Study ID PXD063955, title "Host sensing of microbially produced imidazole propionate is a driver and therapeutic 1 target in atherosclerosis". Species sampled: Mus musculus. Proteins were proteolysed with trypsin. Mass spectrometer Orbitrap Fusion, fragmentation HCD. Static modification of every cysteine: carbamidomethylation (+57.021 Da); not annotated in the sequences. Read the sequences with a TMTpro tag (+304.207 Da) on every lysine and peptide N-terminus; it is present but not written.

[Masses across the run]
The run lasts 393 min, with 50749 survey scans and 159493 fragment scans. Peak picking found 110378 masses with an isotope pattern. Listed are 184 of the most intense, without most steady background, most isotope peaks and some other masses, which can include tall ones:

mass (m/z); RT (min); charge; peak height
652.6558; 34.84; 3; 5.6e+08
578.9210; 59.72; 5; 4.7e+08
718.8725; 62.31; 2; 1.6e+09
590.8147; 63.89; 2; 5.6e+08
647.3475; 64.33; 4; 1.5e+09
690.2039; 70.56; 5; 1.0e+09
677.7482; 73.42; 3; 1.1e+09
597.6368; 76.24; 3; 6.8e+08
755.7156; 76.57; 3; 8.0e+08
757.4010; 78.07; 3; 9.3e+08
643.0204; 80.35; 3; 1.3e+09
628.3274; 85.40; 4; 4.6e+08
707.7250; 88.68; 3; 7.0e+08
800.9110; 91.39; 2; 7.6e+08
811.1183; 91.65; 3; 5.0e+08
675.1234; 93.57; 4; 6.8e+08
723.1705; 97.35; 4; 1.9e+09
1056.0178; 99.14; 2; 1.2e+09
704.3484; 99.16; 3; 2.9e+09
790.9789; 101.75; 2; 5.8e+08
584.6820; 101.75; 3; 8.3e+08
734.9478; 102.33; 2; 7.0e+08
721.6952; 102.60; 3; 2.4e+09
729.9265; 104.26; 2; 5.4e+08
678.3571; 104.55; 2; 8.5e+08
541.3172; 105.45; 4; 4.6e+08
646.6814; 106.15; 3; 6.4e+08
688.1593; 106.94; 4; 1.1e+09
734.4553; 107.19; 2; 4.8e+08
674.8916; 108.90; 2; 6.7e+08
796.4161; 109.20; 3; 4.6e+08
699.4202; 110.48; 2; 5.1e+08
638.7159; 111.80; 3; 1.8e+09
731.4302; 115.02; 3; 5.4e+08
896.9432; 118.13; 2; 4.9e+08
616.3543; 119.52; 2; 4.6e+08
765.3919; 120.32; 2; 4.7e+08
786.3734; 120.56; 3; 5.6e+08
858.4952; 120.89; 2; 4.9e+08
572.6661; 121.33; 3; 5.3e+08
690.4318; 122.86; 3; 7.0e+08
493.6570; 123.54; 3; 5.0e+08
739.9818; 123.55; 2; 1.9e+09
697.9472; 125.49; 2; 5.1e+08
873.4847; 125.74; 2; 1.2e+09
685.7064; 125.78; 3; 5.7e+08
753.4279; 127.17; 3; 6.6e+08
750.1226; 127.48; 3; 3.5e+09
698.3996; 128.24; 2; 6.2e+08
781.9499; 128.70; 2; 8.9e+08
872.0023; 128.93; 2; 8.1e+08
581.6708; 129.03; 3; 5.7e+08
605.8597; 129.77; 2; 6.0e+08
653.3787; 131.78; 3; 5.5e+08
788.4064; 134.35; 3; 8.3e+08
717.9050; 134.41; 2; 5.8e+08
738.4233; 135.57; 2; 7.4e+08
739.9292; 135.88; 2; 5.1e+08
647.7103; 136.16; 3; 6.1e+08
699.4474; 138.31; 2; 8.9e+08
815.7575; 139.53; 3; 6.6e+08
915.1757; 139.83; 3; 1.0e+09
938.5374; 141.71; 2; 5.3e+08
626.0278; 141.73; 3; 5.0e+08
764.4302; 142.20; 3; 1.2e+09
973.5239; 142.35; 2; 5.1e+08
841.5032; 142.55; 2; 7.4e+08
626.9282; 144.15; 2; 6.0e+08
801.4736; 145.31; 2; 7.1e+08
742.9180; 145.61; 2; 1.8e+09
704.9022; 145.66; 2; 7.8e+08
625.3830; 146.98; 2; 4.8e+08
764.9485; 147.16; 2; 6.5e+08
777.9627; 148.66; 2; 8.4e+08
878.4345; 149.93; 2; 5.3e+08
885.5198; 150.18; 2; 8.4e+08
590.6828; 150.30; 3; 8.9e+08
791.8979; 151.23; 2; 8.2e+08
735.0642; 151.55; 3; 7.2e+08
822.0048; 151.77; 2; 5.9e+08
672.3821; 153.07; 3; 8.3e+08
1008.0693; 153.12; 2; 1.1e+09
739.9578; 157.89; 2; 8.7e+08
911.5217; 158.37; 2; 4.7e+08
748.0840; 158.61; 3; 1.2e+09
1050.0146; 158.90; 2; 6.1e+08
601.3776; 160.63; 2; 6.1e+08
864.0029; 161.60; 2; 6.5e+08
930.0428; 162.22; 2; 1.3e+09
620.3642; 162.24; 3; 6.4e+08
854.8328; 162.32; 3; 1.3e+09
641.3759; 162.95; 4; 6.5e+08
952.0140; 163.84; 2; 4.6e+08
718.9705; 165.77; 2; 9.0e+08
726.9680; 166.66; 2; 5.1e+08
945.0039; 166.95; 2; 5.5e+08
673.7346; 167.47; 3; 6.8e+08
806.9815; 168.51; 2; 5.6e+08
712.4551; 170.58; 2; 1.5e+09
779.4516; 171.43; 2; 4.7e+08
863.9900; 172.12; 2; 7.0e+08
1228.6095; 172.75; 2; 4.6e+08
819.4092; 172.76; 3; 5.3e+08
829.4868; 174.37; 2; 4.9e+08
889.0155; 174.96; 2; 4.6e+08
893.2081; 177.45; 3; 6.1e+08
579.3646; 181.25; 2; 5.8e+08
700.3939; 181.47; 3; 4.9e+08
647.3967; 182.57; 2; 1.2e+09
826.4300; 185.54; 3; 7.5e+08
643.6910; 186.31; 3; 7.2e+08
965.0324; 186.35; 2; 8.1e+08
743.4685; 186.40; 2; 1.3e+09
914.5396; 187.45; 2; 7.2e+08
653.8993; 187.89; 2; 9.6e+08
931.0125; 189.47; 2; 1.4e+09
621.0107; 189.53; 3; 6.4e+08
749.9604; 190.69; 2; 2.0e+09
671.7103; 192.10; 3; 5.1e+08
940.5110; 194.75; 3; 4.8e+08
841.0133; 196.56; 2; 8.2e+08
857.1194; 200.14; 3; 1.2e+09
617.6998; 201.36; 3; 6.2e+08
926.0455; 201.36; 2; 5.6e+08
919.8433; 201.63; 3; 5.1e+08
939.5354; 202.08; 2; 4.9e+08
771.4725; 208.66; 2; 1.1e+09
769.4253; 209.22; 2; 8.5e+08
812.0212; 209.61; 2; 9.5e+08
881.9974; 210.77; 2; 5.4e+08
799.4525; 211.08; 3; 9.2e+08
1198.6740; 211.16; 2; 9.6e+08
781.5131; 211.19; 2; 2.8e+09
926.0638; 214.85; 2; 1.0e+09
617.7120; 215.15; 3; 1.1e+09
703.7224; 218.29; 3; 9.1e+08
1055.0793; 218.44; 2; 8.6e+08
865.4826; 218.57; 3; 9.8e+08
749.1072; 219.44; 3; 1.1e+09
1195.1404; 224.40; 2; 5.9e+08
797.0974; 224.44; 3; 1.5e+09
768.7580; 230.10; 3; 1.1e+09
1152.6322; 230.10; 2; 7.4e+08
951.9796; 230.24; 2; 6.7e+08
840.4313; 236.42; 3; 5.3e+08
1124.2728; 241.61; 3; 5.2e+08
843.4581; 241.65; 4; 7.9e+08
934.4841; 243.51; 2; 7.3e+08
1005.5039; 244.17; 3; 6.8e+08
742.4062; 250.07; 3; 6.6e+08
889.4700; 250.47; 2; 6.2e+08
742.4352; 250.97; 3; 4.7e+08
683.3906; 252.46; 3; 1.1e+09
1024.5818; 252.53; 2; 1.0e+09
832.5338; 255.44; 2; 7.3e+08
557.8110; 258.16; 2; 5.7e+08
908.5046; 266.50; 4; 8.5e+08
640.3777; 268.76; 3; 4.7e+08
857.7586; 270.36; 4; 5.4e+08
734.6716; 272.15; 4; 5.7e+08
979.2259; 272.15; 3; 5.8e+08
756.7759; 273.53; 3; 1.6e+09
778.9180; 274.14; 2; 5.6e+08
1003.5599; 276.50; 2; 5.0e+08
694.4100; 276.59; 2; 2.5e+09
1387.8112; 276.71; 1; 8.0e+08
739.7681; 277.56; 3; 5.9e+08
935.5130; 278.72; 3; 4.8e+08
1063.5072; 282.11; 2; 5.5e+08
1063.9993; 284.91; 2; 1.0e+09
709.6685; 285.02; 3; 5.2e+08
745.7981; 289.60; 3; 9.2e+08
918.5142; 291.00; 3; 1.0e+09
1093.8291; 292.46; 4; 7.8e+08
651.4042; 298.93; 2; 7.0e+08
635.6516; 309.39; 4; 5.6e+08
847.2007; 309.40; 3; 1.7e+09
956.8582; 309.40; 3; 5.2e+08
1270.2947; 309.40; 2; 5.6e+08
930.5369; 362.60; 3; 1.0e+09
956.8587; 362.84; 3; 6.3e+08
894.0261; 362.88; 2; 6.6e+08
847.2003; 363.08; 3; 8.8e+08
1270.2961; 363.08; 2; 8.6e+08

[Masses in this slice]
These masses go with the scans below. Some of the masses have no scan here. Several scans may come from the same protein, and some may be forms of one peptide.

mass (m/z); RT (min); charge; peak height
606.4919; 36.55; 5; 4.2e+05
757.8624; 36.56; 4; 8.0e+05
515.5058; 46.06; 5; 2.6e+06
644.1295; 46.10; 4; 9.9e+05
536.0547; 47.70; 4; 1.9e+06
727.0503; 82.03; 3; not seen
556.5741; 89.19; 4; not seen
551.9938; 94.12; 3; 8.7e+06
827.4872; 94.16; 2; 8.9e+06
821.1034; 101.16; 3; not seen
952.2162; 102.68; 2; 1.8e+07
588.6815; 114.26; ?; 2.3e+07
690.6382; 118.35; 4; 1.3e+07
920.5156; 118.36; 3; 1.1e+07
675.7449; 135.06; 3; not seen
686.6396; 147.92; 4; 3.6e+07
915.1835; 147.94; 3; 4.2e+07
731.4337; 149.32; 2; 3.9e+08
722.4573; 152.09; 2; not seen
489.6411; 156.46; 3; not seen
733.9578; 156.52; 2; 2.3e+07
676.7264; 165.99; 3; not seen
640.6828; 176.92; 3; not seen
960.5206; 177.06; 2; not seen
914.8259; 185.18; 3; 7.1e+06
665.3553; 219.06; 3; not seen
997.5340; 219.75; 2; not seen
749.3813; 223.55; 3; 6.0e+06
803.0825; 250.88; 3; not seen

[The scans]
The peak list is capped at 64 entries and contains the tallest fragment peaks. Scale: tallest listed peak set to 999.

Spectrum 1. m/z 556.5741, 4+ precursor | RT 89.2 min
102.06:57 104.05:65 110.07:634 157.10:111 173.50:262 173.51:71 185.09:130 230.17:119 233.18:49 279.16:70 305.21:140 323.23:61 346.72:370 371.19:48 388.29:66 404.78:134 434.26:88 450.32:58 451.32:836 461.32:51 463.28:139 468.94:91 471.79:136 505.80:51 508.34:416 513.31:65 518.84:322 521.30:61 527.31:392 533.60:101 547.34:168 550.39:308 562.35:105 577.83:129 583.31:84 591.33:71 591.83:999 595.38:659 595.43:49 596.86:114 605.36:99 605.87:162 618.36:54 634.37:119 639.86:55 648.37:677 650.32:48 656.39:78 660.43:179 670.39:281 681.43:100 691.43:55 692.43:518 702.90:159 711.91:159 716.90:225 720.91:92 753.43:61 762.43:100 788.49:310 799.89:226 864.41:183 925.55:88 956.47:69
Peak labels:
* 102.06 = imm. E
* 110.07 = imm. H
* 157.10 = int. PS-CO
* 185.09 = int. PS
* 305.21 = cleaved tag
* 346.72 = y4++
* 371.19 = int. QEL
* 434.26 = b1
* 451.32 = y1
* 463.28 = b5++
* 508.34 = y2
* 527.31 = b6++
* 547.34 = b2
* 583.31 = b7-NH3++
* 591.83 = b7++
* 595.38 = y3
* 639.86 = b8-NH3++
* 648.37 = b8++
* 660.43 = b3
* 692.43 = y4
* 716.90 = b9++
* 788.49 = b4
* 925.55 = b5
Match: ELLQHQELHVPSGK, very strong
From: Zinc finger protein ZFPM2 (Zfpm2, Q8CCH7)

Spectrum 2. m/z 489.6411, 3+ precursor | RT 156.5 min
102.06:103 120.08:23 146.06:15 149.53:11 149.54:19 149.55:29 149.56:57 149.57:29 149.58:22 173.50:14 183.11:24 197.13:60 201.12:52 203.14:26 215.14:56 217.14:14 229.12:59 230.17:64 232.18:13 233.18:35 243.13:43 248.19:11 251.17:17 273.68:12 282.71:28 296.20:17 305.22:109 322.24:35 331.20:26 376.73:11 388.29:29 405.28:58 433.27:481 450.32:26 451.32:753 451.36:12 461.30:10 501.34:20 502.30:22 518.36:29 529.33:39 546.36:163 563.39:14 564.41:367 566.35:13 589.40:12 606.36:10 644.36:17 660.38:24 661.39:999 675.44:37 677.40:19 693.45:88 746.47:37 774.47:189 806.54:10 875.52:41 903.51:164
Peak labels:
* 102.06 = imm. E
* 201.12 = int. LD-CO
* 215.14 = int. IE-CO
* 229.12 = int. LD
* 243.13 = int. IE
* 282.71 = y2++
* 305.22 = cleaved tag
* 405.28 = a1
* 433.27 = b1
* 451.32 = y1
* 518.36 = a2
* 529.33 = b2-NH3
* 546.36 = b2
* 564.41 = y2
* 644.36 = b3-NH3
* 661.39 = b3
* 675.44 = y3-H2O
* 693.45 = y3
* 746.47 = a4
* 774.47 = b4
* 806.54 = y4
* 875.52 = a5
* 903.51 = b5
Match: QLDIELK, moderate / QLDLELK, very weak
From: Serine/threonine-protein kinase N2 (Pkn2, Q8BWW9) (or a close relative)

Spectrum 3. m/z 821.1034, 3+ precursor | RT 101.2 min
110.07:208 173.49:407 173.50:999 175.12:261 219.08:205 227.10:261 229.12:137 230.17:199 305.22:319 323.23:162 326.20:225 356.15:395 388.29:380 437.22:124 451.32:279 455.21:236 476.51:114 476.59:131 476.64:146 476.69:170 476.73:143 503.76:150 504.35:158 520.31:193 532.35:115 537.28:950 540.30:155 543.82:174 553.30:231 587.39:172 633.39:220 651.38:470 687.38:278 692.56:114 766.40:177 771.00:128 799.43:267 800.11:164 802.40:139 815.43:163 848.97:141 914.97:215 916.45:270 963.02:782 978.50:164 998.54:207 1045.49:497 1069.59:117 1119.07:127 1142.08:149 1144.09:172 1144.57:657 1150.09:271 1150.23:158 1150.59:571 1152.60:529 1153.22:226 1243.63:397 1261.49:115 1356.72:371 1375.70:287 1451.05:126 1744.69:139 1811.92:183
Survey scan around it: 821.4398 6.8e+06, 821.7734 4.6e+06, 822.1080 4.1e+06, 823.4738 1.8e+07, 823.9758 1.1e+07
Peak labels:
* 175.12 = y1
* 305.22 = cleaved tag
* 520.31 = b2
* 537.28 = y4
* 543.82 = b7++
* 633.39 = b3
* 766.40 = y13++
* 799.43 = b12++
* 815.43 = precursor-NH3+++
* 848.97 = b13++
* 914.97 = y16++
* 963.02 = b15++
* 978.50 = y8
* 998.54 = b16++
* 1069.59 = b7-NH3
* 1144.09 = b18++
* 1375.70 = y12
* 1811.92 = y16-NH3
Match: SQIPAERPTAQNVLDAYQR, strong
From: Protein O-mannose kinase (Pomk, Q3TUA9)

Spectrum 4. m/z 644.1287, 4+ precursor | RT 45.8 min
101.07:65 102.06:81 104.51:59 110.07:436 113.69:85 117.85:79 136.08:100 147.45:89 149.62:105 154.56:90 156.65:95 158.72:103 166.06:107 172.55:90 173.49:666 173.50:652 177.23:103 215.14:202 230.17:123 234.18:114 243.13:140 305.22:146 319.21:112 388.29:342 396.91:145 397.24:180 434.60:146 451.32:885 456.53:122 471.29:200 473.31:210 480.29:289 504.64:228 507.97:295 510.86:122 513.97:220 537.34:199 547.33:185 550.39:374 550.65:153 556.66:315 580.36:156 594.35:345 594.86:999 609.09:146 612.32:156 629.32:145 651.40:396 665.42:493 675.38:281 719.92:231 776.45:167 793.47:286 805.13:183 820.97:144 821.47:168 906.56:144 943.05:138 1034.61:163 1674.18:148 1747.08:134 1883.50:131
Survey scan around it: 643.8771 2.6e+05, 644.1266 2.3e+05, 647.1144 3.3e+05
Peak labels:
* 101.07 = imm. Q
* 110.07 = imm. H
* 305.22 = cleaved tag
* 396.91 = b5+++
* 397.24 = y4++
* 434.60 = b6+++
* 451.32 = y1
* 473.31 = b3++
* 480.29 = b7+++
* 513.97 = b8+++
* 537.34 = b4++
* 550.39 = y2
* 556.66 = b9+++
* 594.35 = b10+++
* 594.86 = b5++
* 651.40 = b6++
* 665.42 = y3
* 675.38 = b12+++
* 719.92 = b7++
* 776.45 = y4-NH3
* 793.47 = y4
* 906.56 = y5
* 1034.61 = y6
Match: KAHQDIHTQLQDVK, very strong
From: Golgi integral membrane protein 4 (Golim4, Q8BXA1)

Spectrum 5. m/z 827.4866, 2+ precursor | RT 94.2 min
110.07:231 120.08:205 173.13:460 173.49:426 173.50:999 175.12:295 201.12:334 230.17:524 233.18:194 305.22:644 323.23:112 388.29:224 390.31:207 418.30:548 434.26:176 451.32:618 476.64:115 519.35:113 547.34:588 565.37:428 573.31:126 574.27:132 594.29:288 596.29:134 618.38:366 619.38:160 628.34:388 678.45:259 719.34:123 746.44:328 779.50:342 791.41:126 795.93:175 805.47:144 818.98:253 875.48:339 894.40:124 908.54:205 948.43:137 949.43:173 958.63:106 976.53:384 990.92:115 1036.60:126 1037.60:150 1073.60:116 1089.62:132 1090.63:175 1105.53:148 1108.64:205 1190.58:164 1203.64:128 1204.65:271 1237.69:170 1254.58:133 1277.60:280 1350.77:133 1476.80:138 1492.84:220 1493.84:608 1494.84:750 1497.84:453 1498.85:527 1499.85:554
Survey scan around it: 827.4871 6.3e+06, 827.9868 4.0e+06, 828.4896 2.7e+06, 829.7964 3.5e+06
Peak labels:
* 305.22 = cleaved tag
* 390.31 = a1
* 418.30 = b1
* 451.32 = y1
* 519.35 = a2
* 547.34 = b2
* 565.37 = y2
* 618.38 = b3
* 678.45 = y3
* 746.44 = b4
* 779.50 = y4
* 818.98 = precursor-NH3++
* 875.48 = b5
* 908.54 = y5
* 976.53 = b6
* 1036.60 = y6
* 1037.60 = y6 13C
* 1089.62 = b7
* 1090.63 = b7 13C
Match: LEAQETLNK, very strong
From: Golgi integral membrane protein 4 (Golim4, Q8BXA1)

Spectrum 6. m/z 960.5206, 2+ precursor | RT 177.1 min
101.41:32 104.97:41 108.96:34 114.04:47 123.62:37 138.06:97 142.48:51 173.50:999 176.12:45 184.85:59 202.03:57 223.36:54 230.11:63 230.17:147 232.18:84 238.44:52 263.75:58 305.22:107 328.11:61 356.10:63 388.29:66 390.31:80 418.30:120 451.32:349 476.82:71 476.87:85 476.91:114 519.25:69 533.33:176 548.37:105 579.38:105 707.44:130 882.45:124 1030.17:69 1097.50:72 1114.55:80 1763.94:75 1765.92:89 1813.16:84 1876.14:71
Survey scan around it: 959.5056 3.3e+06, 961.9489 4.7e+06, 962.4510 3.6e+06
Peak labels:
* 305.22 = cleaved tag
* 390.31 = a1
* 418.30 = b1
* 451.32 = y1
* 533.33 = b2
* 579.38 = y2
* 707.44 = y3
* 882.45 = b5
* 1114.55 = b7
Match: LDFSDTMVQQK, very strong
From: Serine/threonine-protein kinase N2 (Pkn2, Q8BWW9)

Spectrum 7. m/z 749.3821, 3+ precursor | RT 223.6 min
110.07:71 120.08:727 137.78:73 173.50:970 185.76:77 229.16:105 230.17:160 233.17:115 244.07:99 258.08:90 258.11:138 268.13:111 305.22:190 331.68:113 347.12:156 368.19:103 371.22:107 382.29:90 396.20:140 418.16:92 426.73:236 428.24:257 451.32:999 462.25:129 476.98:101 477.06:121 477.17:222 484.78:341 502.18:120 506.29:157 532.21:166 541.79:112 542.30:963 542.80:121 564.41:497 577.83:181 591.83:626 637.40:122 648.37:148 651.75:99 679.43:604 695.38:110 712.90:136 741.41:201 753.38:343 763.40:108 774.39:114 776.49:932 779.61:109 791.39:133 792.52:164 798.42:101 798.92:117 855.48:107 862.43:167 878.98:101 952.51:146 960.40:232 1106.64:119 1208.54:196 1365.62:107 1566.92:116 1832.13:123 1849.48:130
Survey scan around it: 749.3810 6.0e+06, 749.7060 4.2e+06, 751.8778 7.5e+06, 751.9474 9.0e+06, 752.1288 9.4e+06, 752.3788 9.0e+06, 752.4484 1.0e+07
Peak labels: no ion series assigned
Match: unidentified

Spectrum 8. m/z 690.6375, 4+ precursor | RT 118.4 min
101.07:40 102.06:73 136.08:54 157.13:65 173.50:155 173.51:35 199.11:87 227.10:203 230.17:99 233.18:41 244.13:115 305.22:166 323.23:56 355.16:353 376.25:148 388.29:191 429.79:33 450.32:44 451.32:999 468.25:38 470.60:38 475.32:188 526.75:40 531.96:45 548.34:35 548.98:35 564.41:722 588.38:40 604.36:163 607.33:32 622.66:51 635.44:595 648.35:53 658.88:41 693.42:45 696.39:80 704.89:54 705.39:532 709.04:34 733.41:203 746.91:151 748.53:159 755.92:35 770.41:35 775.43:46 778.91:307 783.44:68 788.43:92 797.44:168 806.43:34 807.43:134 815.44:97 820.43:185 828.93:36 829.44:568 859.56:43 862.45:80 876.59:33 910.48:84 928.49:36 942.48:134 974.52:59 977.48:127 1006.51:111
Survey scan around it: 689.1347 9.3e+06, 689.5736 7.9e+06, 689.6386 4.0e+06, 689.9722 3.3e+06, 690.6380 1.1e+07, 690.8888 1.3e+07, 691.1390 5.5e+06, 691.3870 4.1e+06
Peak labels:
* 101.07 = imm. Q
* 102.06 = imm. E
* 199.11 = int. TP
* 227.10 = int. PE
* 305.22 = cleaved tag
* 355.16 = int. PEQ
* 376.25 = b1
* 451.32 = y1
* 468.25 = int. PEQL
* 475.32 = b2
* 548.34 = int. DK
* 564.41 = y2
* 604.36 = b3
* 635.44 = y3
* 696.39 = b7-H2O++
* 705.39 = b7++
* 733.41 = b4
* 748.53 = y4
* 778.91 = b8++
* 820.43 = b9-H2O++
* 829.44 = b9++
* 859.56 = y5-NH3
* 862.45 = b5
* 876.59 = y5
* 942.48 = b11++
* 977.48 = b6
* 1006.51 = b12++
Match: AVEEEDKM(ox)TPEQLAIK, very strong
From: 26S proteasome non-ATPase regulatory subunit 14 (Psmd14, O35593)

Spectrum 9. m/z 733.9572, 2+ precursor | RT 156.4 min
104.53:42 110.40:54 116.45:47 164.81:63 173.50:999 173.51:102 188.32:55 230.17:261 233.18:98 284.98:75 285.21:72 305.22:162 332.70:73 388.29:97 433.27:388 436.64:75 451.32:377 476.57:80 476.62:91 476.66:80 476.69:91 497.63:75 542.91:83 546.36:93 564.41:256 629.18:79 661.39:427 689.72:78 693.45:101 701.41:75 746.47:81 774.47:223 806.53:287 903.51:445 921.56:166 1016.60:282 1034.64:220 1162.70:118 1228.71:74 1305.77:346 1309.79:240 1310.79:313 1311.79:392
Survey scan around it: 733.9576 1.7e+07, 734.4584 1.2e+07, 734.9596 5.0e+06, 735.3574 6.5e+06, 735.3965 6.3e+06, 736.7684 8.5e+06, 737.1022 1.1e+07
Peak labels:
* 305.22 = cleaved tag
* 433.27 = b1
* 451.32 = y1
* 546.36 = b2
* 564.41 = y2
* 661.39 = b3
* 693.45 = y3
* 746.47 = a4
* 774.47 = b4
* 806.53 = y4
* 903.51 = b5
* 921.56 = y5
* 1016.60 = b6
* 1034.64 = y6
Match: QLDIELK, moderate / QLDLELK, very weak
From: Serine/threonine-protein kinase N2 (Pkn2, Q8BWW9) (or a close relative)

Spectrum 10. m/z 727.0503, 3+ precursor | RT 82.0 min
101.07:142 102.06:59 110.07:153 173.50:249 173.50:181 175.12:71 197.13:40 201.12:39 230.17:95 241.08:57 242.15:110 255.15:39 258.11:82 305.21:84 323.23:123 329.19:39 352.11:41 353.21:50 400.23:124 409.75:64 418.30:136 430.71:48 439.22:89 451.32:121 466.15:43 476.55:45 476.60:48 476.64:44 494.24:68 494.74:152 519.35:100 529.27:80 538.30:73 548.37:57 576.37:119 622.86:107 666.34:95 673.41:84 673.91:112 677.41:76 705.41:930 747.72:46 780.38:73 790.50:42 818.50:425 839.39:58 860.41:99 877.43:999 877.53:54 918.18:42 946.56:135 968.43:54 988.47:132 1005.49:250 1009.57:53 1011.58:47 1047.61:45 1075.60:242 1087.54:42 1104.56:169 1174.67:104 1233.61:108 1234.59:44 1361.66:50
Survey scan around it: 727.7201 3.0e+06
Peak labels:
* 101.07 = imm. Q
* 102.06 = imm. E
* 110.07 = imm. H
* 175.12 = y1
* 242.15 = int. LQ
* 255.15 = y2-NH3
* 258.11 = int. QE
* 305.21 = cleaved tag
* 329.19 = y3
* 400.23 = y4
* 418.30 = b1
* 430.71 = y8-NH3++
* 439.22 = y8++
* 494.24 = y9-H2O++
* 494.74 = y9-NH3++
* 519.35 = b2
* 529.27 = y5
* 548.37 = a3
* 576.37 = b3
* 666.34 = y6
* 677.41 = a4
* 705.41 = b4
* 780.38 = y7
* 790.50 = a5
* 818.50 = b5
* 860.41 = y8-NH3
* 877.43 = y8
* 946.56 = b6
* 988.47 = y9-NH3
* 1005.49 = y9
* 1047.61 = a7
* 1075.60 = b7
* 1087.54 = y10-NH3
* 1104.56 = y10
* 1174.67 = b8
* 1233.61 = y11
* 1361.66 = y12
Match: LTGELQEVQPNHEAGPR, very strong
From: Golgi integral membrane protein 4 (Golim4, Q8BXA1)

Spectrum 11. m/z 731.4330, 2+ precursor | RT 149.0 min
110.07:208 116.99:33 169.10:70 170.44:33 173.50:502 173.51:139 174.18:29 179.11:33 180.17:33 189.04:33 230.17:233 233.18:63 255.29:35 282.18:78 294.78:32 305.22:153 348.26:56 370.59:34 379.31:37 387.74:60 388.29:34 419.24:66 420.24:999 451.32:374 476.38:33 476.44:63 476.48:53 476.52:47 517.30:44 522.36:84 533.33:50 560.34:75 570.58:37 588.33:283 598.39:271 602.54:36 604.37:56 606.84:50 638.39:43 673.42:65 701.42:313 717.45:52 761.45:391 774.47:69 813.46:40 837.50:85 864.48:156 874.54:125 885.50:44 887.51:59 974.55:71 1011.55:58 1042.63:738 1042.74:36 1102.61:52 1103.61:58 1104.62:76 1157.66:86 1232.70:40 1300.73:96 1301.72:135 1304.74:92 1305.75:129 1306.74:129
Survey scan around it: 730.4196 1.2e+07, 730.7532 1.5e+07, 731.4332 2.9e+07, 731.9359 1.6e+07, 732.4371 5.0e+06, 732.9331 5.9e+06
Peak labels:
* 305.22 = cleaved tag
* 420.24 = b1
* 451.32 = y1
* 533.33 = b2
* 598.39 = y2
* 864.48 = b5
* 1011.55 = b6
* 1042.63 = y6
Match: DIIMSFK, very weak
From: Proton channel OTOP1 (Otop1, Q80VM9), if the peptide is right
Likely interfering peptide: LDALGAEQHLTVDAK/3 at m/z 730.42, with y2 522.36, b3 604.37, b4 717.45, b5 774.47, y5 837.50, b7 974.55, b8 1102.61

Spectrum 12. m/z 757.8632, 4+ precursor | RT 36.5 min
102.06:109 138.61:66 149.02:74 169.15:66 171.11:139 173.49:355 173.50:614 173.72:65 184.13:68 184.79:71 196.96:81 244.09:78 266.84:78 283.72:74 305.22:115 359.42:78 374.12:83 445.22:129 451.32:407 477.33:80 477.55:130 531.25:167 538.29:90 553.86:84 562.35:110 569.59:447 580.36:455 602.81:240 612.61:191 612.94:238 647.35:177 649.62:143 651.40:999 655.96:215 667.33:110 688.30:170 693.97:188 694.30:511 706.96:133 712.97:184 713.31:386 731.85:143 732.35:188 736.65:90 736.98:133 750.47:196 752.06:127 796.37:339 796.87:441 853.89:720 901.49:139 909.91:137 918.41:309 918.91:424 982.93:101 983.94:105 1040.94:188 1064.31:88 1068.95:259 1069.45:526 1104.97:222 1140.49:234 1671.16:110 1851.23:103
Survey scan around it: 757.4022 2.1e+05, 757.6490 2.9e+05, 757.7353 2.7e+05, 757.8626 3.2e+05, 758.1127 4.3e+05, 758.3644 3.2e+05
Peak labels:
* 102.06 = imm. E
* 171.11 = int. AV
* 244.09 = int. DGA
* 305.22 = cleaved tag
* 374.12 = int. EED
* 445.22 = b8+++
* 451.32 = y1
* 531.25 = b10+++
* 538.29 = b6++
* 562.35 = y2-H2O
* 569.59 = b11+++
* 580.36 = y2
* 602.81 = b7++
* 612.61 = b12+++
* 612.94 = b12+++ 13C
* 651.40 = y3
* 667.33 = b8++
* 693.97 = b14+++
* 712.97 = b15+++
* 713.31 = b15+++ 13C
* 731.85 = b9++
* 732.35 = b9++ 13C
* 736.65 = b16+++
* 736.98 = b16+++ 13C
* 750.47 = y4
* 796.37 = b10++
* 796.87 = b10++ 13C
* 853.89 = b11++
* 918.41 = b12++
* 918.91 = b12++ 13C
* 982.93 = b13++
* 1068.95 = b15++
* 1069.45 = b15++ 13C
Match: GRQEHYEEEEDEEDGAAVAEK, very strong
From: Golgi integral membrane protein 4 (Golim4, Q8BXA1)

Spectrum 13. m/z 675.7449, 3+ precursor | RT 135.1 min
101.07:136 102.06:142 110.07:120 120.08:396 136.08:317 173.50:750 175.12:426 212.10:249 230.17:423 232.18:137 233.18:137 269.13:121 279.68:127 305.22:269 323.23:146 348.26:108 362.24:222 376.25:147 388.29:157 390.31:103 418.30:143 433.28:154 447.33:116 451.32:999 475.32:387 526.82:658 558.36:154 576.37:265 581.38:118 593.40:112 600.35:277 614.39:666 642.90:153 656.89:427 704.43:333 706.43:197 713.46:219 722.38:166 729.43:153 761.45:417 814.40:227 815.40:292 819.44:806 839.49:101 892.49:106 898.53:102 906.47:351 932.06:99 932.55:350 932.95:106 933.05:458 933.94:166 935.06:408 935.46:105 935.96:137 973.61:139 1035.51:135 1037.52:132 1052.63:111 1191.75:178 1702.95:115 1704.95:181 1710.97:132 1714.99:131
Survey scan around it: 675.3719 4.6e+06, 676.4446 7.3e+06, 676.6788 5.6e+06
Peak labels:
* 102.06 = imm. E
* 120.08 = imm. F
* 136.08 = imm. Y
* 305.22 = cleaved tag
* 348.26 = a1
* 376.25 = b1
* 451.32 = y1
* 526.82 = b4++
* 600.35 = b5++
* 614.39 = y2
* 656.89 = b6++
* 706.43 = b7++
* 713.46 = y3
* 973.61 = y5
* 1052.63 = b4
Match: AKEDFLVYK, very strong
From: Golgi integral membrane protein 4 (Golim4, Q8BXA1)

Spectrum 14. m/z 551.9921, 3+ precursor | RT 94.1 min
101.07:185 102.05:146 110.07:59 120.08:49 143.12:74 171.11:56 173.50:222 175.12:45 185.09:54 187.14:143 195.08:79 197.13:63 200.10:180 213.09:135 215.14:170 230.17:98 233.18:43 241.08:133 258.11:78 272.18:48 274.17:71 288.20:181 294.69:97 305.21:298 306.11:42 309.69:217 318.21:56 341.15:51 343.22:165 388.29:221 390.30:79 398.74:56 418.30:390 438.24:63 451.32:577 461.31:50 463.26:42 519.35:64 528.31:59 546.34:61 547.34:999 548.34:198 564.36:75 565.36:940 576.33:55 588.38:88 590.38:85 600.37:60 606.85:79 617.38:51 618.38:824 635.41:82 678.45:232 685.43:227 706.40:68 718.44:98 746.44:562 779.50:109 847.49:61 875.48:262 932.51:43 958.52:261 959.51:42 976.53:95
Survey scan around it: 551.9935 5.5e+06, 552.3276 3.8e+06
Same neutral mass as scan 5, at another charge and at about the same time. Shared peaks include scan 5's b3, b4, b5, b6, y1, y2, y3 and y4.
Peak labels:
* 101.07 = imm. Q
* 102.05 = imm. E
* 187.14 = int. TL-CO
* 197.13 = int. TL-H2O
* 200.10 = int. AQ
* 215.14 = int. TL
* 258.11 = int. QE
* 305.21 = cleaved tag
* 390.30 = a1
* 418.30 = b1
* 451.32 = y1
* 519.35 = a2
* 547.34 = b2
* 548.34 = y2-NH3
* 565.36 = y2
* 590.38 = a3
* 600.37 = b3-H2O
* 618.38 = b3
* 678.45 = y3
* 718.44 = a4
* 746.44 = b4
* 779.50 = y4
* 847.49 = a5
* 875.48 = b5
* 958.52 = b6-H2O
* 959.51 = b6-NH3
* 976.53 = b6
Match: LEAQETLNK, very strong
From: Golgi integral membrane protein 4 (Golim4, Q8BXA1)

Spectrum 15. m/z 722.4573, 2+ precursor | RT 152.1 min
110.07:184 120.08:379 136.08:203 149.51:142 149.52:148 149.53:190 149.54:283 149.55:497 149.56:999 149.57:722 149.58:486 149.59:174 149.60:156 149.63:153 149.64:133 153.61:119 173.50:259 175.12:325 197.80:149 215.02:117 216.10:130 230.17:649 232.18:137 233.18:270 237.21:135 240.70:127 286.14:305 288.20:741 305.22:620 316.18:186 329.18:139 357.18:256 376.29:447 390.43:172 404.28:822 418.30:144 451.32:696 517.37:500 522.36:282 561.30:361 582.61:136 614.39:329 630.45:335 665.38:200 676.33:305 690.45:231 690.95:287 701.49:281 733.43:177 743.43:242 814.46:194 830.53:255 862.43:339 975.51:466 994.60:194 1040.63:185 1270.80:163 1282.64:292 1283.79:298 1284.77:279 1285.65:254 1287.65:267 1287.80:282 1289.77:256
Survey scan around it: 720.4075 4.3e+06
Peak labels:
* 136.08 = imm. Y
* 305.22 = cleaved tag
* 376.29 = a1
* 404.28 = b1
* 451.32 = y1
* 517.37 = b2
* 614.39 = y2
* 630.45 = b3
* 701.49 = b4
* 743.43 = y3
* 814.46 = y4
* 830.53 = b5
* 1040.63 = y6
Match: VLLAEYK, very strong
From: Serine/threonine-protein kinase N2 (Pkn2, Q8BWW9)

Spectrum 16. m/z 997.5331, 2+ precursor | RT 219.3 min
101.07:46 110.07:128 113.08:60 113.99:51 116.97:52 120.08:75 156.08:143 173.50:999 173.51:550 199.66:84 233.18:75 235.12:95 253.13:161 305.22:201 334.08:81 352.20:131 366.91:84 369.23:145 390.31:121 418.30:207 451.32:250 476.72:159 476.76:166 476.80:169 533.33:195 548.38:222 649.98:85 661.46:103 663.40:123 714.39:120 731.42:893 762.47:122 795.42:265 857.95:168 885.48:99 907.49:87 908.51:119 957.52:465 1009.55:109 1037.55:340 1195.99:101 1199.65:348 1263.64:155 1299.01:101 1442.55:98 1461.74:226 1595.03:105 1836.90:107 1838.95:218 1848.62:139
Peak labels:
* 120.08 = imm. F
* 305.22 = cleaved tag
* 352.20 = y3-NH3
* 369.23 = y3
* 390.31 = a1
* 418.30 = b1
* 533.33 = b2
* 714.39 = y7-NH3
* 731.42 = y7
* 795.42 = b4
* 908.51 = b5
* 957.52 = y9
* 1009.55 = a6
* 1037.55 = b6
* 1199.65 = y11
* 1263.64 = b8
* 1461.74 = y13
Match: LDFDLEPEPPPAPPR, very strong
From: Serine/threonine-protein kinase N2 (Pkn2, Q8BWW9)

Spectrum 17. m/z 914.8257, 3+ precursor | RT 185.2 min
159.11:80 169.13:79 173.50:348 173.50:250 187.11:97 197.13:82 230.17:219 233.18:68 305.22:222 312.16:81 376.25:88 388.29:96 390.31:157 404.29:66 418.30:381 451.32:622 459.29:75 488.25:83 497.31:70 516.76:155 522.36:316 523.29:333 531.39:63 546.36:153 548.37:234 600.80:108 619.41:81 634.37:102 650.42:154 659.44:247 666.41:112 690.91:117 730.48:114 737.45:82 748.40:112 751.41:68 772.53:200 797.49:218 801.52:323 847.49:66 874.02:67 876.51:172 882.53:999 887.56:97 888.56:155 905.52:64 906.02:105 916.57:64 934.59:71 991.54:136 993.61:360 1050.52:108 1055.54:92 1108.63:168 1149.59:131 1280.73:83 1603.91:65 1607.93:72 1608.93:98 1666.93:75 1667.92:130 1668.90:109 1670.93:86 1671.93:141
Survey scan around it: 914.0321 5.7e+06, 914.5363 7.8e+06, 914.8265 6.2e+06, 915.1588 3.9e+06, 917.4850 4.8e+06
Peak labels:
* 305.22 = cleaved tag
* 312.16 = int. VDP
* 376.25 = b1
* 451.32 = y1
* 459.29 = b2-CH4SO
* 497.31 = y6++
* 522.36 = y2
* 523.29 = b2
* 650.42 = y3
* 748.40 = b4
* 797.49 = y4
* 993.61 = y6
* 1050.52 = b8
* 1108.63 = y7
* 1149.59 = b9
Match: AM(ox)PQSGTGVSVEAVDPVFQAK, very strong
From: 26S proteasome non-ATPase regulatory subunit 14 (Psmd14, O35593)

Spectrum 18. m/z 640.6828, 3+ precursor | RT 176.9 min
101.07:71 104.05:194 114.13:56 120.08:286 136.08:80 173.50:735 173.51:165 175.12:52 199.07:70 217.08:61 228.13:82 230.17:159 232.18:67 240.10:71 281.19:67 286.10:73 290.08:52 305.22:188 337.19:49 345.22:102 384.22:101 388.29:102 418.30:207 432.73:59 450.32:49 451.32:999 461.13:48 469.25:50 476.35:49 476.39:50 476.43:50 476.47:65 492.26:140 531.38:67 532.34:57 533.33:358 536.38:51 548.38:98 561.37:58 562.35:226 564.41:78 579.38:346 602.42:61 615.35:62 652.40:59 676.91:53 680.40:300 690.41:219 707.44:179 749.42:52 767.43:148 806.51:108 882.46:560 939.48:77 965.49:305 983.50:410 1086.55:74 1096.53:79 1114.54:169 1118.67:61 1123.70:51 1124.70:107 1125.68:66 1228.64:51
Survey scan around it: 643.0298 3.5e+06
Same neutral mass as scan 6, at another charge and at about the same time. Shared peaks include scan 6's b1, b2, b5, b7, y1, y2 and y3.
Peak labels:
* 101.07 = imm. Q
* 104.05 = imm. M
* 120.08 = imm. F
* 199.07 = int. DT-H2O
* 217.08 = int. DT
* 228.13 = int. VQ
* 305.22 = cleaved tag
* 418.30 = b1
* 451.32 = y1
* 533.33 = b2
* 561.37 = y2-H2O
* 562.35 = y2-NH3
* 579.38 = y2
* 652.40 = a3
* 680.40 = b3
* 690.41 = y3-NH3
* 707.44 = y3
* 749.42 = b4-H2O
* 767.43 = b4
* 806.51 = y4
* 882.46 = b5
* 965.49 = b6-H2O
* 983.50 = b6
* 1086.55 = a7
* 1096.53 = b7-H2O
* 1114.54 = b7
Match: LDFSDTMVQQK, very strong
From: Serine/threonine-protein kinase N2 (Pkn2, Q8BWW9)

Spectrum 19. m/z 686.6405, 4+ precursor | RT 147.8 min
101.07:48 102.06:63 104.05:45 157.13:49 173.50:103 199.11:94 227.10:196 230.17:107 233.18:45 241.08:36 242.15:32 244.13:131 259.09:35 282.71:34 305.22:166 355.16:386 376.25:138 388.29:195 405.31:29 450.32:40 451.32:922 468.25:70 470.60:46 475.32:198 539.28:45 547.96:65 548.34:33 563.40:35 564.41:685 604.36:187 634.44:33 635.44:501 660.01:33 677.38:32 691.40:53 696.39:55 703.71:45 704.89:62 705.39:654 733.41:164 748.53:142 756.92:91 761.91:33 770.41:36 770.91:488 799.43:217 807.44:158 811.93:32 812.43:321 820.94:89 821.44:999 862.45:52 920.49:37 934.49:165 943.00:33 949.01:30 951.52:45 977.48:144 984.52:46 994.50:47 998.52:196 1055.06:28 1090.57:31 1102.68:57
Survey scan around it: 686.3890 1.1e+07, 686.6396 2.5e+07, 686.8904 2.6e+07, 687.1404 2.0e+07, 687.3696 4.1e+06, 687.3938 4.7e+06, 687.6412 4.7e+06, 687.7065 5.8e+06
Compared with scan 8, this peptide measures about 15.99 Da lighter. The peaks in common include scan 8's b4, b5, b6, b7++, y1, y2, y3 and y4. Moved by the same mass, divided by the ion's charge: scan 8's b8++ to 770.91, b9++ to 821.44, b11++ to 934.49, b12++ to 998.52.
Peak labels:
* 101.07 = imm. Q
* 102.06 = imm. E
* 104.05 = imm. M
* 199.11 = int. TP
* 227.10 = int. PE
* 241.08 = int. EE-H2O
* 242.15 = int. QL
* 259.09 = int. EE
* 282.71 = y2++
* 305.22 = cleaved tag
* 355.16 = int. PEQ
* 376.25 = b1
* 451.32 = y1
* 468.25 = int. PEQL
* 475.32 = b2
* 539.28 = int. PEQLA
* 548.34 = int. DK
* 564.41 = y2
* 604.36 = b3
* 635.44 = y3
* 677.38 = int. EDK
* 696.39 = b7-H2O++
* 705.39 = b7++
* 733.41 = b4
* 748.53 = y4
* 761.91 = b8-H2O++
* 770.91 = b8++
* 812.43 = b9-H2O++
* 821.44 = b9++
* 862.45 = b5
* 934.49 = b11++
* 977.48 = b6
* 998.52 = b12++
* 1055.06 = b13++
* 1090.57 = b14++
* 1102.68 = y7
Match: AVEEEDKMTPEQLAIK, very strong
From: 26S proteasome non-ATPase regulatory subunit 14 (Psmd14, O35593)

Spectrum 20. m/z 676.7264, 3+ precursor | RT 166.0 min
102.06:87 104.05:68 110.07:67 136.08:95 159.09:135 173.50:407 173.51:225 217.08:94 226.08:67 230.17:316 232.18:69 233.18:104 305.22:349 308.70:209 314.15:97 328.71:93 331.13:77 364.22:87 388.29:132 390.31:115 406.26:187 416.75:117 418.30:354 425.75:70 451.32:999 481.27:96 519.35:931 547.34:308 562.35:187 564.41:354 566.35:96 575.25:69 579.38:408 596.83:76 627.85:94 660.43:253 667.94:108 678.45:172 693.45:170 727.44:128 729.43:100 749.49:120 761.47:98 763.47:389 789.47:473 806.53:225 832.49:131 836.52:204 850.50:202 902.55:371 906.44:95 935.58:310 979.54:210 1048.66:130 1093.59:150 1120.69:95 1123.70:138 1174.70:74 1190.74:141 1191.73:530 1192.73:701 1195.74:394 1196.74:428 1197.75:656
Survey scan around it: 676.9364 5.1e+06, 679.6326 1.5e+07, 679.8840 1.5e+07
Peak labels:
* 102.06 = imm. E
* 305.22 = cleaved tag
* 331.13 = int. SEN
* 406.26 = b1
* 451.32 = y1
* 519.35 = b2
* 562.35 = y2-NH3
* 575.25 = int. PFSEN
* 579.38 = y2
* 678.45 = y3
* 749.49 = y4
* 763.47 = b4
* 832.49 = b5-H2O
* 836.52 = y5
* 850.50 = b5
* 979.54 = b6
* 1093.59 = b7
Match: TLPFSENVSAVQK, very strong
From: Serine/threonine-protein kinase N2 (Pkn2, Q8BWW9)

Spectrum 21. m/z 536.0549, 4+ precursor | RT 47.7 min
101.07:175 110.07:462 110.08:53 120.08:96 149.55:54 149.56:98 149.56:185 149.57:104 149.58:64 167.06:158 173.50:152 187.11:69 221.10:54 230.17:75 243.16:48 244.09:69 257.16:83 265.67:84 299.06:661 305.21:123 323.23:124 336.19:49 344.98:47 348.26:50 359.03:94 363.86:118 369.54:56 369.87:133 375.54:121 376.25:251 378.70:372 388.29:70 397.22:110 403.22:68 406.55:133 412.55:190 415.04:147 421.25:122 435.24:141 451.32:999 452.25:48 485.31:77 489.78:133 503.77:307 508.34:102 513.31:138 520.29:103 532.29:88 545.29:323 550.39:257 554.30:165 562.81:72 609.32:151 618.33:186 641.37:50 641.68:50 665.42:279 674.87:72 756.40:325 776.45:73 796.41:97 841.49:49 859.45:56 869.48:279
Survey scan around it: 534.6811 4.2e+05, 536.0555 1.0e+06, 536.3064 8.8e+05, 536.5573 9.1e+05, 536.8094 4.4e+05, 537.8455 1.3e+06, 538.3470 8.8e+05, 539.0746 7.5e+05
Against scan 4, this peptide measures about 432.30 Da lighter. The peaks in common include that scan's y1, y2 and y3. Shifted by that mass, divided by the ion's charge: scan 4's b3++ to 257.16 (b2++ here), b5++ to 378.70 (b4++ here), b6++ to 435.24 (b5++ here), b7++ to 503.77 (b6++ here), b7+++ to 336.19 (b6+++ here).
Peak labels:
* 101.07 = imm. Q
* 110.07 = imm. H
* 244.09 = int. QD
* 257.16 = b2++
* 305.21 = cleaved tag
* 336.19 = b6+++
* 348.26 = a1
* 369.87 = b7+++
* 376.25 = b1
* 378.70 = b4++
* 412.55 = b8+++
* 435.24 = b5++
* 451.32 = y1
* 485.31 = a2
* 503.77 = b6++
* 513.31 = b2
* 545.29 = b7-H2O++
* 550.39 = y2
* 554.30 = b7++
* 609.32 = b8-H2O++
* 618.33 = b8++
* 641.37 = b3
* 665.42 = y3
* 674.87 = b9++
* 756.40 = b4
* 776.45 = y4-NH3
* 796.41 = b11++
* 841.49 = a5
* 869.48 = b5
Match: AHQDIHTQLQDVK, very strong
From: Golgi integral membrane protein 4 (Golim4, Q8BXA1)

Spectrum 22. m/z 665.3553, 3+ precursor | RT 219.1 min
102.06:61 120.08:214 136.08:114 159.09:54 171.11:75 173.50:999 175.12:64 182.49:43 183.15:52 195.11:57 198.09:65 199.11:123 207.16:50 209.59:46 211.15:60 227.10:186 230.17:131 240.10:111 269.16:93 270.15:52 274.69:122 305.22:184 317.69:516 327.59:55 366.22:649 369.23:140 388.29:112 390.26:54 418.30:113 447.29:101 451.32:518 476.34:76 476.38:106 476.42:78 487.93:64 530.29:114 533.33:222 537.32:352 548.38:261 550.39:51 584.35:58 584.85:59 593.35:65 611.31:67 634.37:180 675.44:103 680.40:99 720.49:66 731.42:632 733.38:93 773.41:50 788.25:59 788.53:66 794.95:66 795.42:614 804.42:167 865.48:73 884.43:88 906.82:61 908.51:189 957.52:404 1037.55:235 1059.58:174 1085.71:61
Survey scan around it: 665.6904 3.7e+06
Same neutral mass as scan 16, in a different charge state and at about the same time. Shared peaks include that scan's b1, b2, b4, b5, b6, y3, y7 and y9.
Peak labels:
* 102.06 = imm. E
* 120.08 = imm. F
* 175.12 = y1
* 195.11 = int. PP
* 199.11 = int. EP-CO
* 227.10 = int. EP
* 269.16 = y5++
* 305.22 = cleaved tag
* 317.69 = y6++
* 366.22 = y7++
* 369.23 = y3
* 418.30 = b1
* 533.33 = b2
* 537.32 = y5
* 634.37 = y6
* 680.40 = b3
* 731.42 = y7
* 795.42 = b4
* 908.51 = b5
* 957.52 = y9
* 1037.55 = b6
Match: LDFDLEPEPPPAPPR, very strong
From: Serine/threonine-protein kinase N2 (Pkn2, Q8BWW9)

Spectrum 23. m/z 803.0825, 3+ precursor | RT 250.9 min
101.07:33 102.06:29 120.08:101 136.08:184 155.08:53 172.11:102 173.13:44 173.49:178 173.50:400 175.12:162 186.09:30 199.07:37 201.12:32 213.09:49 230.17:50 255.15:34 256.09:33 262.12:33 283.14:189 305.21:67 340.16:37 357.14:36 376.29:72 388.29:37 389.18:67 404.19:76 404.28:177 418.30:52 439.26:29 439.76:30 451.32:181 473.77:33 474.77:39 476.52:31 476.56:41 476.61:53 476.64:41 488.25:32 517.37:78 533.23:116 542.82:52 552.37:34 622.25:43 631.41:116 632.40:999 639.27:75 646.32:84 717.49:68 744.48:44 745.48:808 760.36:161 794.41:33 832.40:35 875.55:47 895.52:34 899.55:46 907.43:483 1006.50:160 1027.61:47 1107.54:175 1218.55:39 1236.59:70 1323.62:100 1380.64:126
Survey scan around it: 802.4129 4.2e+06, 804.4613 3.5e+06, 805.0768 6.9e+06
Peak labels:
* 101.07 = imm. Q
* 102.06 = imm. E
* 120.08 = imm. F
* 155.08 = int. PG
* 173.13 = int. TV-CO
* 175.12 = y1
* 186.09 = int. GQ
* 201.12 = int. TV
* 262.12 = int. FN
* 283.14 = int. PGQ
* 305.21 = cleaved tag
* 340.16 = int. PGQG
* 376.29 = a1
* 404.19 = y3
* 404.28 = b1
* 439.26 = int. LDIP
* 517.37 = b2
* 533.23 = y4
* 632.40 = b3
* 646.32 = y5
* 717.49 = a4
* 745.48 = b4
* 760.36 = y6
* 899.55 = b6
* 907.43 = y7
* 1006.50 = y8
* 1027.61 = b7
* 1107.54 = y9
* 1236.59 = y10
* 1323.62 = y11
* 1380.64 = y12
Match: VLDIPGQGSETVFNIENDR, very strong
From: Serine/threonine-protein kinase N2 (Pkn2, Q8BWW9)

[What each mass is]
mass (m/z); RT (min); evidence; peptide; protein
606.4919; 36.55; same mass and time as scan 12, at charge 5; GRQEHYEEEEDEEDGAAVAEK; Golim4
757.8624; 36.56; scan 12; GRQEHYEEEEDEEDGAAVAEK; Golim4
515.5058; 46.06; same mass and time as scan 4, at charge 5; KAHQDIHTQLQDVK; Golim4
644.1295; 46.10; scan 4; KAHQDIHTQLQDVK; Golim4
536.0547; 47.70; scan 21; AHQDIHTQLQDVK; Golim4
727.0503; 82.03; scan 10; LTGELQEVQPNHEAGPR; Golim4
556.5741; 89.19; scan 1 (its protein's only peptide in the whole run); ELLQHQELHVPSGK; Zfpm2 (rests on one peptide)
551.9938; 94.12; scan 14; LEAQETLNK; Golim4
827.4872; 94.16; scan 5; LEAQETLNK; Golim4
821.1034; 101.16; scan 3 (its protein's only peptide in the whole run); SQIPAERPTAQNVLDAYQR; Pomk (rests on one peptide)
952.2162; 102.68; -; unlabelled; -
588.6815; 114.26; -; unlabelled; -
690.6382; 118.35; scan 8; AVEEEDKM(ox)TPEQLAIK; Psmd14
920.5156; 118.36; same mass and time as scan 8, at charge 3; AVEEEDKM(ox)TPEQLAIK; Psmd14
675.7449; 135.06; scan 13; AKEDFLVYK; Golim4
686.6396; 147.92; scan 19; AVEEEDKMTPEQLAIK; Psmd14
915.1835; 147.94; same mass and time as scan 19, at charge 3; AVEEEDKMTPEQLAIK; Psmd14
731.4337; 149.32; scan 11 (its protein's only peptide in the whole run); DIIMSFK (only a guess); Otop1, if the peptide is right (rests on one peptide)
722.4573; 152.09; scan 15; VLLAEYK; Pkn2
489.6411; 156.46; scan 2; QLDIELK (I or L uncertain); Pkn2 (or a close relative)
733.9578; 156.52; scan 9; QLDIELK (I or L uncertain); Pkn2 (or a close relative)
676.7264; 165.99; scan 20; TLPFSENVSAVQK; Pkn2
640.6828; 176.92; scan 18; LDFSDTMVQQK; Pkn2
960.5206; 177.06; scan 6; LDFSDTMVQQK; Pkn2
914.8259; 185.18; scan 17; AM(ox)PQSGTGVSVEAVDPVFQAK; Psmd14
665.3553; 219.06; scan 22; LDFDLEPEPPPAPPR; Pkn2
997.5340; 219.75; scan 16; LDFDLEPEPPPAPPR; Pkn2
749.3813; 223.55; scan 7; unlabelled; -
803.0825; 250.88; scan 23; VLDIPGQGSETVFNIENDR; Pkn2

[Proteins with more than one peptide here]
- Scans 2, 6, 9, 15, 16, 18, 20, 22 and 23: 6 peptides of Serine/threonine-protein kinase N2 (Pkn2, Q8BWW9). These scans cover residues 21-44, 144-150, 565-579, 594-612 and 670-676 of its 983 residues. 1 of the peptides could also come from a close relative.
- Scans 4, 5, 10, 12, 13, 14 and 21: 6 peptides of Golgi integral membrane protein 4 (Golim4, Q8BXA1). These scans cover residues 85-102, 187-200, 248-264 and 628-648 of its 655 residues.
- Scans 8, 17 and 19: 2 peptides of 26S proteasome non-ATPase regulatory subunit 14 (Psmd14, O35593). These scans cover residues 74-94 and 258-273 of its 310 residues.